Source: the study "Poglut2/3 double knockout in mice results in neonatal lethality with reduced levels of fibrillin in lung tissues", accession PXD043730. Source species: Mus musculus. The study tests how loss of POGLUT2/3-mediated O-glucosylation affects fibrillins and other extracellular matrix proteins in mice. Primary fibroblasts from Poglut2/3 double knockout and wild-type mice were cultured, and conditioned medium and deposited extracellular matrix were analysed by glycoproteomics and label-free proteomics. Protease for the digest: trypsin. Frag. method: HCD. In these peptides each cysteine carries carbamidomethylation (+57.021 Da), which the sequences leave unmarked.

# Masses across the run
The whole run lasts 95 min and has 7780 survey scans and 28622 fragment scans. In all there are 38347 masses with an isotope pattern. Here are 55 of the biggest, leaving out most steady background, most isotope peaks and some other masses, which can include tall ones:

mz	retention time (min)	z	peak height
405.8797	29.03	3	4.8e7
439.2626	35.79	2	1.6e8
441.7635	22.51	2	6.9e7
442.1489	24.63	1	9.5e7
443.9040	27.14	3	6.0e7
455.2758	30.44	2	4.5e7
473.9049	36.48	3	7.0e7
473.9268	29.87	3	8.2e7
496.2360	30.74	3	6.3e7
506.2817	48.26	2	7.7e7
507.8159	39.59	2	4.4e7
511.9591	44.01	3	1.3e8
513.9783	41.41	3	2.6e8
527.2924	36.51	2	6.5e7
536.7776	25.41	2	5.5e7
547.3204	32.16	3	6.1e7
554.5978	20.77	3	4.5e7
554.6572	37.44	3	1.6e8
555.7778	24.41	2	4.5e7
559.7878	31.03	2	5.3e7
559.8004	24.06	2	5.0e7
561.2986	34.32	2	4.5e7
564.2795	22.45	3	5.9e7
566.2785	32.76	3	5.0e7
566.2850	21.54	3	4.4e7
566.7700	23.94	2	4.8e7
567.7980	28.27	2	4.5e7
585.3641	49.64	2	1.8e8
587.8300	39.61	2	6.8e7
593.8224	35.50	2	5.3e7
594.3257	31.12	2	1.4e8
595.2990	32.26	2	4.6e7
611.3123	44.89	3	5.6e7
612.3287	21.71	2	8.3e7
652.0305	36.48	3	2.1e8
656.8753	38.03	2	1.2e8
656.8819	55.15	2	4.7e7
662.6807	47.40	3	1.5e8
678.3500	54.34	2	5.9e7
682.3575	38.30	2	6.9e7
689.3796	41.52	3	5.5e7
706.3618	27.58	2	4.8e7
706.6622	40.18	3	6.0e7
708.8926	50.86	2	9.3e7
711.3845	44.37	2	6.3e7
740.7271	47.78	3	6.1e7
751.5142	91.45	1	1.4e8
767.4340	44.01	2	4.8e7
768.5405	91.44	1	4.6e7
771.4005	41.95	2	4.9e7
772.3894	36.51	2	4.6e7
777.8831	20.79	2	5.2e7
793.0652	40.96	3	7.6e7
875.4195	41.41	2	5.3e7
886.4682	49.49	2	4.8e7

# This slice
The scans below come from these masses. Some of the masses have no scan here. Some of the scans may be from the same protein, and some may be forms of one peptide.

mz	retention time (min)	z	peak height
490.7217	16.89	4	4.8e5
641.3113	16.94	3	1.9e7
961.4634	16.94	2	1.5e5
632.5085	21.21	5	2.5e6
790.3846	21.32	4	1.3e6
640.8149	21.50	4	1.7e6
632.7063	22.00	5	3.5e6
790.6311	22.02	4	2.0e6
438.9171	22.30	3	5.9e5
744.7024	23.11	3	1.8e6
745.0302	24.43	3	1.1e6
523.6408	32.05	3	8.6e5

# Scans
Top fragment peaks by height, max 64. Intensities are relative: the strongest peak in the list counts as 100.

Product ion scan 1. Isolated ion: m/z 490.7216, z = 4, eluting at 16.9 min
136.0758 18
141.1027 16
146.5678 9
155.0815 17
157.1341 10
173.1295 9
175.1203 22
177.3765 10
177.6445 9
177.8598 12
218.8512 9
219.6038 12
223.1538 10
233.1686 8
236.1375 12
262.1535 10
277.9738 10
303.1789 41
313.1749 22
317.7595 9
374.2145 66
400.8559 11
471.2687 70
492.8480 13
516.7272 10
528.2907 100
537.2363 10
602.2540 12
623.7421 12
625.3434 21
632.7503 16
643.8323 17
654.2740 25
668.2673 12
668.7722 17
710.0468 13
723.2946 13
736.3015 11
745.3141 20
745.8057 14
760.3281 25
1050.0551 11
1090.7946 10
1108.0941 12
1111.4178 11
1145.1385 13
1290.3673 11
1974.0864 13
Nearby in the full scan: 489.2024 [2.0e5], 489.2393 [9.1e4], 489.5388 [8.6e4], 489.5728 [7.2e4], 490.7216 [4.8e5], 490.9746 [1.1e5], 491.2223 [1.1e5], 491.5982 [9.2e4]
Top hit: none found

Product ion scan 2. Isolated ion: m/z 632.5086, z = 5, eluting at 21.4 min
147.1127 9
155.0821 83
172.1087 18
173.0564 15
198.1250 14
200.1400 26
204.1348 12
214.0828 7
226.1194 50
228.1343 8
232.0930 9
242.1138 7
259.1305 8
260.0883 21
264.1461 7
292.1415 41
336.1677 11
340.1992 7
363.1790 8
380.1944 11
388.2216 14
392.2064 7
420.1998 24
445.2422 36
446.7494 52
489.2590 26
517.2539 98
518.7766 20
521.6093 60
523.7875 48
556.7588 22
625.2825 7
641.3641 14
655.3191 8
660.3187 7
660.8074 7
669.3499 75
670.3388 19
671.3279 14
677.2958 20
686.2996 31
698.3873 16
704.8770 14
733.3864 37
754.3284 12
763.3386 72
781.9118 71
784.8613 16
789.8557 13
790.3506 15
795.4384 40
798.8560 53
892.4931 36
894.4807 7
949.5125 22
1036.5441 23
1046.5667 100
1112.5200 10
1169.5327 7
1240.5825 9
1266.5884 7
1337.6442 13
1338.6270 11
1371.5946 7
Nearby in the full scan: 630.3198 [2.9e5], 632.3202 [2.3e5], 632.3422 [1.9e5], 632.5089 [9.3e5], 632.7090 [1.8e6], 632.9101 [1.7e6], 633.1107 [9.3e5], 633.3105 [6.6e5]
Top hit: DGSPGGKGDRGENGSPGAPGAPGHPGPPGPVGPSGK
ID confidence: 0.99
Source protein: Collagen alpha-1(III) chain (Col3a1, P08121)
Fragment annotation:
147.1127: y1
155.0821: PG internal
173.0564: b2
204.1348: y2
226.1194: PGA internal
232.0930: a3
242.1138: GSP internal
260.0883: b3
264.1461: y6-NH3++
292.1415: PGH internal
340.1992: PGGK internal
363.1790: APGH internal
380.1944: PGAPG internal
388.2216: y4
445.2422: y5
446.7494: y10++
489.2590: y17+++
517.2539: PGAPGH internal
521.6093: y18+++
523.7875: y12++
641.3641: y7
669.3499: y15++
677.2958: b15-H2O++
686.2996: b15++
698.3873: y8
704.8770: y16++
733.3864: y17++
754.3284: b17-H2O++
763.3386: b17++
781.9118: y18++
789.8557: b18-H2O++
790.3506: b18-NH3++
795.4384: y9
798.8560: b18++
892.4931: y10
949.5125: y11
1046.5667: y12
1371.5946: b15

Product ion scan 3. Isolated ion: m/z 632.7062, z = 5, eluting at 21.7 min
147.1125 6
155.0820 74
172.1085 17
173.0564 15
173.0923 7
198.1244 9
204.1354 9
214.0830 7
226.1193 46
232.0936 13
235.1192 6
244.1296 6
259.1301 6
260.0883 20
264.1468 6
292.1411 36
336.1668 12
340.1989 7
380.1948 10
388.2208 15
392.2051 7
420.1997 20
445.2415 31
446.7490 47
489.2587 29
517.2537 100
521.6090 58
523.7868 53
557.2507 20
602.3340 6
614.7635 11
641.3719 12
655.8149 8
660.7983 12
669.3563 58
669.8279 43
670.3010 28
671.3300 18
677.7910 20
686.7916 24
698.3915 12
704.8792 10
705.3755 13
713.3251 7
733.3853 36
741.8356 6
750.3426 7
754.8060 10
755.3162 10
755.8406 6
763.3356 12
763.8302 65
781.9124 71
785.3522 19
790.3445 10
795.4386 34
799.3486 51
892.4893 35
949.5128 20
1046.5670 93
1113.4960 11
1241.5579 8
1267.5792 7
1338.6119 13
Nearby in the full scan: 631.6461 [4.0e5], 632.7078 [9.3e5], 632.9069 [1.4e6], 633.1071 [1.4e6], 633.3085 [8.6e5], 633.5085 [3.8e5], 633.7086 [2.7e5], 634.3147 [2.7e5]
Relative to scan 2, this peptide measures about 0.99 Da heavier. Recurring here: scan 2's y12, y12++, y15++, y16++, y17++, y17+++, y18++ and y18+++. Shifted by that mass, divided by the ion's charge: that scan's b15++ to 686.7916, b17++ to 763.8302, b18++ to 799.3486.
Top hit: DGSPGGKGDRGEN[+0.9840]GSPGAPGAPGHPGPPGPVGPSGK
ID confidence: 0.98
Source protein: Collagen alpha-1(III) chain (Col3a1, P08121)
Fragment annotation:
147.1125: y1
155.0820: PG internal
173.0564: b2
204.1354: y2
226.1193: PGA internal
232.0936: a3
235.1192: HP internal
260.0883: b3
264.1468: y6-NH3++
292.1411: PGH internal
340.1989: PGGK internal
380.1948: PGAPG internal
388.2208: y4
445.2415: y5
446.7490: y10++
489.2587: y17+++
517.2537: PGAPGH internal
521.6090: y18+++
523.7868: y12++
557.2507: b12++
614.7635: b13++
669.3563: y15++
677.7910: b15-H2O++
686.7916: b15++
698.3915: y8
704.8792: y16++
705.3755: y16++ M+1
733.3853: y17++
755.3162: b17-NH3++
763.8302: b17++
781.9124: y18++
790.3445: b18-H2O++
795.4386: y9
799.3486: b18++
892.4893: y10
949.5128: y11
1046.5670: y12
1113.4960: b12

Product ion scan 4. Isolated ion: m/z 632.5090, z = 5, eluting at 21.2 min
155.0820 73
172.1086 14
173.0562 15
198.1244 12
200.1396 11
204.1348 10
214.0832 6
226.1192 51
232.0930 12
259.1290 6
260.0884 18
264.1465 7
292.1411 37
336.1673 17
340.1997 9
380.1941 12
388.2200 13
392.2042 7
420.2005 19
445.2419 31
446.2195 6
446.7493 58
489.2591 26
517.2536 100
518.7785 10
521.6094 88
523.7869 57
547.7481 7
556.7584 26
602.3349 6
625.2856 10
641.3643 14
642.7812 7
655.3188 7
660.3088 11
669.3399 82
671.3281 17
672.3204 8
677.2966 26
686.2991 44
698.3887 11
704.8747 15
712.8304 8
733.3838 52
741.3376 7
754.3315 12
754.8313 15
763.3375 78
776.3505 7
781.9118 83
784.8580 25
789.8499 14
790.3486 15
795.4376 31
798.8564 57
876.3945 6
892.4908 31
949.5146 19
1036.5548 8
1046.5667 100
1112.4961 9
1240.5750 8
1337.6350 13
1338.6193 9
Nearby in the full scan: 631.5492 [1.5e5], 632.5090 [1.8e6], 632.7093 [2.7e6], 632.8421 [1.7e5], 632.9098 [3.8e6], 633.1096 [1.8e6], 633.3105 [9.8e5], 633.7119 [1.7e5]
Same precursor as scan 2 and at about the same time. Shared peaks include that scan's y11, y12, y12++, y16++, y17++, y17+++, y18++ and y18+++.
Top hit: DGSPGGKGDRGENGSPGAPGAPGHPGPPGPVGPSGK
ID confidence: 0.98
Source protein: Collagen alpha-1(III) chain (Col3a1, P08121)
Fragment annotation:
155.0820: PG internal
173.0562: b2
204.1348: y2
226.1192: PGA internal
232.0930: a3
260.0884: b3
264.1465: y6-NH3++
292.1411: PGH internal
340.1997: PGGK internal
380.1941: PGAPG internal
388.2200: y4
445.2419: y5
446.2195: PGHPG internal
446.7493: y10++
489.2591: y17+++
517.2536: PGAPGH internal
521.6094: y18+++
523.7869: y12++
641.3643: y7
642.7812: b14++
677.2966: b15-H2O++
686.2991: b15++
698.3887: y8
704.8747: y16++
733.3838: y17++
754.3315: b17-H2O++
754.8313: b17-NH3++
763.3375: b17++
781.9118: y18++
789.8499: b18-H2O++
790.3486: b18-NH3++
795.4376: y9
798.8564: b18++
892.4908: y10
949.5146: y11
1046.5667: y12

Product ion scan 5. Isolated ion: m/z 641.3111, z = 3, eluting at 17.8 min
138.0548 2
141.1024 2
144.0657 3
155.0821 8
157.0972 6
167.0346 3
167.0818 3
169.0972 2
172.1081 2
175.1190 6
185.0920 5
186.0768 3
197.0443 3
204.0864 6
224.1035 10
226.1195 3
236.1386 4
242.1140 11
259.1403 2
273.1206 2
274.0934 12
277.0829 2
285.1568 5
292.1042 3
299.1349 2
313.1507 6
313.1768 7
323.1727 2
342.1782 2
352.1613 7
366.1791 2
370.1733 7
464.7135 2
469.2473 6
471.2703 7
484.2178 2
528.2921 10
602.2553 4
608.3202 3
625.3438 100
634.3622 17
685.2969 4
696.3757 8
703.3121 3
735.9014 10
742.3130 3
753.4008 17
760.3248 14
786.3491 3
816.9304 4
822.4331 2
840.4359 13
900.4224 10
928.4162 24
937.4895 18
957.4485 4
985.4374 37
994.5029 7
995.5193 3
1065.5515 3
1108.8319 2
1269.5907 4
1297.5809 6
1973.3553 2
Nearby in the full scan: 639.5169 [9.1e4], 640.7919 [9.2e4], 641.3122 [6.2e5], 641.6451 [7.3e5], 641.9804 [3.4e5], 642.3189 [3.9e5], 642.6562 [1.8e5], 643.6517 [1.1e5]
Top hit: SGDRGETGPAGPSGAPGPAGAR
ID confidence: 0.99
Source protein: Collagen alpha-1(III) chain (Col3a1, P08121)
Fragment annotation:
141.1024: PA-CO internal
155.0821: GP internal
157.0972: PS-CO internal
167.0818: PS-H2O internal
169.0972: PA internal
175.1190: y1
185.0920: PS internal
224.1035: GPS-H2O internal
226.1195: GPA internal
236.1386: y5++
242.1140: GPS internal
299.1349: GPSG internal
313.1507: AGPS internal
313.1768: y7++
323.1727: PAGP internal
464.7135: b10++
469.2473: y11++
471.2703: y5
484.2178: b11-H2O++
528.2921: y6
602.2553: b6
608.3202: y7-NH3
625.3438: y7
685.2969: b7-H2O
696.3757: y8
703.3121: b7
742.3130: b8-H2O
753.4008: y9
760.3248: b8
822.4331: y10-H2O
840.4359: y10
900.4224: a10
928.4162: b10
937.4895: y11
957.4485: a11
985.4374: b11
994.5029: y12
1065.5515: y13
1269.5907: a15
1297.5809: b15

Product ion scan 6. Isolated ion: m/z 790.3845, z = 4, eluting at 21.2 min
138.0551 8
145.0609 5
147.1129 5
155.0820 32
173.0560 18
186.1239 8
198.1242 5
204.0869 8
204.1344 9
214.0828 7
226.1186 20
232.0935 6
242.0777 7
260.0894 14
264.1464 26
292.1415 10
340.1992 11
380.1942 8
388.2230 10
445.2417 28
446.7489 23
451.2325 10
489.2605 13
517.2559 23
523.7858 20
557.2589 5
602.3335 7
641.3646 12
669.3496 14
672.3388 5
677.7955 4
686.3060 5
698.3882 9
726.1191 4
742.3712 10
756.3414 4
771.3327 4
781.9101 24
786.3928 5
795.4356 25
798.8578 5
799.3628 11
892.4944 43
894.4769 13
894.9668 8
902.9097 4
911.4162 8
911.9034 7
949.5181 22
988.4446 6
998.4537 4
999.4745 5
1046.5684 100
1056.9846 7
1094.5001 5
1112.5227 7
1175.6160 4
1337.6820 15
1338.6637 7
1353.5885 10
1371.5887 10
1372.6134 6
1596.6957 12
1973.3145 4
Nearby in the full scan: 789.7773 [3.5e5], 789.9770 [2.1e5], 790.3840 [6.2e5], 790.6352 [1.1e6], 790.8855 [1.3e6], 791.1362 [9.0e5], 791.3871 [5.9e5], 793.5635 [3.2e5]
The same neutral mass as scan 4, in a different charge state and at about the same time. The peaks in common include scan 4's y9, y10, y10++, y11, y12, y12++, y17+++ and y18++.
Top hit: DGSPGGKGDRGENGSPGAPGAPGHPGPPGPVGPSGK
ID confidence: 0.99
Source protein: Collagen alpha-1(III) chain (Col3a1, P08121)
Fragment annotation:
145.0609: a2
147.1129: y1
155.0820: PG internal
173.0560: b2
186.1239: y2-H2O
204.1344: y2
226.1186: PGA internal
232.0935: a3
242.0777: b3-H2O
260.0894: b3
264.1464: y6-NH3++
292.1415: PGH internal
340.1992: PGGK internal
380.1942: PGAPG internal
388.2230: y4
445.2417: y5
446.7489: y10++
451.2325: PGAPGA internal
489.2605: y17+++
517.2559: PGAPGH internal
523.7858: y12++
557.2589: b12++
641.3646: y7
669.3496: y15++
677.7955: b15-NH3++
686.3060: b15++
698.3882: y8
756.3414: b26+++
771.3327: b9
781.9101: y18++
795.4356: y9
798.8578: b18++
892.4944: y10
894.4769: y21++
902.9097: b21-NH3++
911.4162: b21++
949.5181: y11
988.4446: b23++
1046.5684: y12
1056.9846: b24++
1337.6820: y15
1353.5885: b15-H2O
1371.5887: b15
1596.6957: b18

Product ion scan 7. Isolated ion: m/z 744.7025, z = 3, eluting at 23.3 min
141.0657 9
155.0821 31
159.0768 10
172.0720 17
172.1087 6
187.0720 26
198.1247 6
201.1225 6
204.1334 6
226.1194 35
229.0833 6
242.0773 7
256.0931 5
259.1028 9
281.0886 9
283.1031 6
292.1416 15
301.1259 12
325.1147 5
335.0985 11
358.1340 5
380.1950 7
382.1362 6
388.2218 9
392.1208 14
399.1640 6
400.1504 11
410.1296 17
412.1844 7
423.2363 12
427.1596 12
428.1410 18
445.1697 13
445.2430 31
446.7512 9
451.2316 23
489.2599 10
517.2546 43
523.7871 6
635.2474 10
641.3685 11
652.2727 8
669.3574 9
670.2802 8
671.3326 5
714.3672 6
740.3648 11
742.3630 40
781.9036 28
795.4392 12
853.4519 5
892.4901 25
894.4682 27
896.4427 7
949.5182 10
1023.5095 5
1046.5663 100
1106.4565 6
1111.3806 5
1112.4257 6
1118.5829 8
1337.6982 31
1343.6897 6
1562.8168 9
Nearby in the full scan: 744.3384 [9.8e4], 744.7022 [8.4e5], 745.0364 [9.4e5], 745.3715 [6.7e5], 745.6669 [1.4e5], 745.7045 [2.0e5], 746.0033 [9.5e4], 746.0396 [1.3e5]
Against scan 2, this peptide measures about 926.42 Da lighter. Recurring here: scan 2's y9, y10, y10++, y11, y12, y12++, y15++ and y18++. Moved by the same mass: scan 2's b15 to 445.1697 (b5 here).
Top hit: GENGSPGAPGAPGHPGPPGPVGPSGK
ID confidence: 0.99
Source protein: Collagen alpha-1(III) chain (Col3a1, P08121)
Fragment annotation:
155.0821: PG internal
159.0768: a2
172.0720: NG internal
187.0720: b2
204.1334: y2
226.1194: PGA internal
259.1028: NGS internal
283.1031: b3-H2O
292.1416: PGH internal
358.1340: b4
380.1950: PGAPG internal
388.2218: y4
427.1596: b5-H2O
428.1410: b5-NH3
445.1697: b5
445.2430: y5
446.7512: y10++
451.2316: PGAPGA internal
517.2546: PGAPGH internal
523.7871: y12++
641.3685: y7
652.2727: b8-H2O
669.3574: y15++
670.2802: b8
781.9036: y18++
795.4392: y9
892.4901: y10
894.4682: y21++
949.5182: y11
1023.5095: y24++
1046.5663: y12
1337.6982: y15
1562.8168: y18

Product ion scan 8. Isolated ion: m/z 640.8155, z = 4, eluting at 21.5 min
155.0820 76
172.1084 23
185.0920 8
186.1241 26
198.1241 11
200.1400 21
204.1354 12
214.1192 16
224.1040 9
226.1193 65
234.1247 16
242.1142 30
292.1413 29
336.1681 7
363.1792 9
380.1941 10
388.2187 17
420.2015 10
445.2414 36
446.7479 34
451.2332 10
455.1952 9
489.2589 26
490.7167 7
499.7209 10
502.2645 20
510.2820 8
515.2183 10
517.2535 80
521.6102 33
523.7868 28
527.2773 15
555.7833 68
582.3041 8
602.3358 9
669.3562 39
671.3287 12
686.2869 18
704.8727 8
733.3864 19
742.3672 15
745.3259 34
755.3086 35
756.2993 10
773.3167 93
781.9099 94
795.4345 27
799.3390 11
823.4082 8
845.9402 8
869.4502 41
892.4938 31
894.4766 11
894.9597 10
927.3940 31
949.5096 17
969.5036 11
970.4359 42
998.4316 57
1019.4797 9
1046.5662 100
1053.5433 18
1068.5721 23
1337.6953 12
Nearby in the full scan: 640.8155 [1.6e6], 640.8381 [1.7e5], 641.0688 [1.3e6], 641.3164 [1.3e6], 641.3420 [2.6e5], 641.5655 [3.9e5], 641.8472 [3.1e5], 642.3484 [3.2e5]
Compared with scan 7, this peptide measures about 328.15 Da heavier. The peaks in common include that scan's y10++, y11, y12, y12++, y15, y15++, y18++ and y21++. Moved by the same mass: that scan's b2 to 515.2183 (b5 here), b4 to 686.2869 (b7 here), b5 to 773.3167 (b8 here), b8 to 998.4316 (b11 here).
Top hit: GDRGENGSPGAPGAPGHPGPPGPVGPSGK
ID confidence: 0.99
Source protein: Collagen alpha-1(III) chain (Col3a1, P08121)
Fragment annotation:
155.0820: PG internal
185.0920: SP internal
186.1241: y2-H2O
204.1354: y2
214.1192: y5-H2O++
224.1040: GSP-H2O internal
226.1193: PGA internal
242.1142: GSP internal
292.1413: PGH internal
363.1792: APGH internal
380.1941: PGAPG internal
388.2187: y4
445.2414: y5
446.7479: y10++
451.2332: PGAPGA internal
455.1952: b10-H2O++
489.2589: y17+++
490.7167: b11-H2O++
499.7209: b11++
515.2183: b5
517.2535: PGAPGH internal
521.6102: y18+++
523.7868: y12++
527.2773: y6-NH3
669.3562: y15++
686.2869: b7
704.8727: y16++
733.3864: y17++
745.3259: a8
755.3086: b8-H2O
756.2993: b8-NH3
773.3167: b8
781.9099: y18++
795.4345: y9
845.9402: y20++
892.4938: y10
894.4766: y21++
927.3940: b10
949.5096: y11
970.4359: a11
998.4316: b11
1046.5662: y12
1337.6953: y15

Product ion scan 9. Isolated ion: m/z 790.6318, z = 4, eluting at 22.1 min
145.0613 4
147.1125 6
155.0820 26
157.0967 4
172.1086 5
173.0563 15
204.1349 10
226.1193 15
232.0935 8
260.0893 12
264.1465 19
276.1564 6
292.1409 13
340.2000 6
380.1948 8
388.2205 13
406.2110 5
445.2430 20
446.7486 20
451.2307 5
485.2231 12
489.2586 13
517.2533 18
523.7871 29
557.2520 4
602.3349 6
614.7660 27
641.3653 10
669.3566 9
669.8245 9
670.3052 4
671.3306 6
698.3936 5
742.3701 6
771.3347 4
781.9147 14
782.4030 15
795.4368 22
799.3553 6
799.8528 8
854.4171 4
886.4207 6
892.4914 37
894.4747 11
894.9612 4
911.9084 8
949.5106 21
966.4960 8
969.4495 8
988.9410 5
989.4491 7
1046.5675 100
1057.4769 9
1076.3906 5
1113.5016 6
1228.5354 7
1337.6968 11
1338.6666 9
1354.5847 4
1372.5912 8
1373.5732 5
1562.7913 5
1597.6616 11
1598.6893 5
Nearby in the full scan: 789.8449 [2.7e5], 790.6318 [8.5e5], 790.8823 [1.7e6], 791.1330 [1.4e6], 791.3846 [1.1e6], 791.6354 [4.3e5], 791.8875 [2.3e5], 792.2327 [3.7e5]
Same neutral mass as scan 3, in a different charge state and at about the same time. Shared peaks include scan 3's y10, y10++, y11, y12, y12++, y15++, y17+++ and y18++.
Top hit: DGSPGGKGDRGEN[+0.9840]GSPGAPGAPGHPGPPGPVGPSGK
ID confidence: 0.99
Source protein: Collagen alpha-1(III) chain (Col3a1, P08121)
Fragment annotation:
145.0613: a2
147.1125: y1
155.0820: PG internal
157.0967: VG internal
173.0563: b2
204.1349: y2
226.1193: PGA internal
232.0935: a3
260.0893: b3
264.1465: y6-NH3++
292.1409: PGH internal
340.2000: PGGK internal
380.1948: PGAPG internal
388.2205: y4
406.2110: PGPPG internal
445.2430: y5
446.7486: y10++
451.2307: PGAPGA internal
489.2586: y17+++
517.2533: PGAPGH internal
523.7871: y12++
557.2520: b12++
614.7660: b13++
641.3653: y7
669.3566: y15++
698.3936: y8
771.3347: b9
781.9147: y18++
795.4368: y9
799.3553: b18++
799.8528: b18++ M+1
854.4171: y29+++
892.4914: y10
894.4747: y21++
911.9084: b21++
949.5106: y11
966.4960: y23++
988.9410: b23++
989.4491: b23++ M+1
1046.5675: y12
1057.4769: b24++
1113.5016: b12
1228.5354: b13
1337.6968: y15
1354.5847: b15-H2O
1372.5912: b15
1562.7913: y18
1597.6616: b18

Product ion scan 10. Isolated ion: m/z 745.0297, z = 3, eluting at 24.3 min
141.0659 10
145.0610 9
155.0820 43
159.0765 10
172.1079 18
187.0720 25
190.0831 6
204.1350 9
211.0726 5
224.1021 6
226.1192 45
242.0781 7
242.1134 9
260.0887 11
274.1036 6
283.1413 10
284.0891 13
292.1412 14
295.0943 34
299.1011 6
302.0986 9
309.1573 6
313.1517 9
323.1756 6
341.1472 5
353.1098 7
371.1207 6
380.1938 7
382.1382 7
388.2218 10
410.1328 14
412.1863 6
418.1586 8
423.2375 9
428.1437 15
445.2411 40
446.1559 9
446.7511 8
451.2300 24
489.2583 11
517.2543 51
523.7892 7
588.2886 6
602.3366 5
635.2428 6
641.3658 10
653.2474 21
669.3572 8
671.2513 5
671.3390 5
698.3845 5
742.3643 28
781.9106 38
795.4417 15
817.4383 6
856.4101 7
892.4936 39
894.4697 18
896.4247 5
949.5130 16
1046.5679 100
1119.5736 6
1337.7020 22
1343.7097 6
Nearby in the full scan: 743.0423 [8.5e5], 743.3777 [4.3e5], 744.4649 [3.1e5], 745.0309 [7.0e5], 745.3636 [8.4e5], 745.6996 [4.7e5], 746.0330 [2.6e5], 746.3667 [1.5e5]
Compared with scan 7, the neutral mass is about 0.98 Da heavier. Shared peaks include scan 7's y10++, y11, y12, y12++, y15, y15++, y18++ and y21++. Shifted by that mass: that scan's b5 to 446.1559.
Top hit: GEN[+0.9840]GSPGAPGAPGHPGPPGPVGPSGK
ID confidence: 0.99
Source protein: Collagen alpha-1(III) chain (Col3a1, P08121)
Fragment annotation:
145.0610: GS internal
155.0820: PG internal
159.0765: a2
187.0720: b2
204.1350: y2
224.1021: GSP-H2O internal
226.1192: PGA internal
242.0781: N[+0.9840]GS-H2O internal
242.1134: GSP internal
260.0887: N[+0.9840]GS internal
274.1036: a3
283.1413: GAPG internal
284.0891: b3-H2O
292.1412: PGH internal
302.0986: b3
309.1573: GPPG internal
313.1517: SPGA internal
323.1756: PGAP internal
380.1938: PGAPG internal
388.2218: y4
418.1586: a5
428.1437: b5-H2O
445.2411: y5
446.1559: b5
446.7511: y10++
451.2300: PGAPGA internal
517.2543: PGAPGH internal
523.7892: y12++
641.3658: y7
653.2474: b8-H2O
669.3572: y15++
698.3845: y8
781.9106: y18++
795.4417: y9
817.4383: y19++
892.4936: y10
894.4697: y21++
949.5130: y11
1046.5679: y12
1337.7020: y15

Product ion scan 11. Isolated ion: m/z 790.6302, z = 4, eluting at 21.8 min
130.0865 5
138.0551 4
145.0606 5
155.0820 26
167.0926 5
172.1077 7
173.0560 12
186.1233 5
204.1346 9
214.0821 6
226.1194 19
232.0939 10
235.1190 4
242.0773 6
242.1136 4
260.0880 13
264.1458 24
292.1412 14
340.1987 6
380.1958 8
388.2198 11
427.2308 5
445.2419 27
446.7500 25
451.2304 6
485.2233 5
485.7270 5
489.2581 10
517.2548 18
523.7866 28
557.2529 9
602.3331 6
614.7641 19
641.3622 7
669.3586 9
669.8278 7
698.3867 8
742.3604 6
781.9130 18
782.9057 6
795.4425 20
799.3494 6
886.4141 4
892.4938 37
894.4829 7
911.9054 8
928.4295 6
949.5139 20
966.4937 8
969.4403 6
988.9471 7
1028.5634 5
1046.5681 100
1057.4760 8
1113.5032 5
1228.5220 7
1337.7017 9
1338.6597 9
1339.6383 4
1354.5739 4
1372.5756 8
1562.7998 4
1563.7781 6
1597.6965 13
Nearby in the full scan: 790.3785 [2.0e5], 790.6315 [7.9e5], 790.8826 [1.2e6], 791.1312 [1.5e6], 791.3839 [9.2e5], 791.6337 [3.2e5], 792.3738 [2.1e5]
Same neutral mass as scan 3, at another charge and at about the same time. Recurring here: that scan's y10, y10++, y11, y12, y12++, y15++, y17+++ and y18++.
Top hit: DGSPGGKGDRGEN[+0.9840]GSPGAPGAPGHPGPPGPVGPSGK
ID confidence: 0.98
Source protein: Collagen alpha-1(III) chain (Col3a1, P08121)
Fragment annotation:
130.0865: y1-NH3
145.0606: a2
155.0820: PG internal
173.0560: b2
186.1233: y2-H2O
204.1346: y2
226.1194: PGA internal
232.0939: a3
235.1190: HP internal
242.0773: b3-H2O
242.1136: GSP internal
260.0880: b3
264.1458: y6-NH3++
292.1412: PGH internal
340.1987: PGGK internal
380.1958: PGAPG internal
388.2198: y4
427.2308: y5-H2O
445.2419: y5
446.7500: y10++
451.2304: PGAPGA internal
489.2581: y17+++
517.2548: PGAPGH internal
523.7866: y12++
557.2529: b12++
614.7641: b13++
641.3622: y7
669.3586: y15++
698.3867: y8
781.9130: y18++
795.4425: y9
799.3494: b18++
892.4938: y10
911.9054: b21++
949.5139: y11
966.4937: y23++
988.9471: b23++
1028.5634: y12-H2O
1046.5681: y12
1057.4760: b24++
1113.5032: b12
1228.5220: b13
1337.7017: y15
1354.5739: b15-H2O
1372.5756: b15
1562.7998: y18
1597.6965: b18

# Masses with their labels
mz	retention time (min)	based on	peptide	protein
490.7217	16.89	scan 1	unknown	-
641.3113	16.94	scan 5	SGDRGETGPAGPSGAPGPAGAR	Col3a1
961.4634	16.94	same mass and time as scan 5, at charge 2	SGDRGETGPAGPSGAPGPAGAR	Col3a1
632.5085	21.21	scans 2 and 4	DGSPGGKGDRGENGSPGAPGAPGHPGPPGPVGPSGK	Col3a1
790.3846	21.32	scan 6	DGSPGGKGDRGENGSPGAPGAPGHPGPPGPVGPSGK	Col3a1
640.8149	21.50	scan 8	GDRGENGSPGAPGAPGHPGPPGPVGPSGK	Col3a1
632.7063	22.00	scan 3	DGSPGGKGDRGEN[+0.9840]GSPGAPGAPGHPGPPGPVGPSGK	Col3a1
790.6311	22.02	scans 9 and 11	DGSPGGKGDRGEN[+0.9840]GSPGAPGAPGHPGPPGPVGPSGK	Col3a1
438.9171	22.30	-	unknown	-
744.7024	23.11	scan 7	GENGSPGAPGAPGHPGPPGPVGPSGK	Col3a1
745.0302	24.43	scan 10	GEN[+0.9840]GSPGAPGAPGHPGPPGPVGPSGK	Col3a1
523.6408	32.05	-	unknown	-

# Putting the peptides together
- Scans 2, 3, 4, 5, 6, 7, 8, 9, 10 and 11: 4 peptides of Collagen alpha-1(III) chain (Col3a1, P08121). These scans cover residues 1024-1081 of its 1464 residues.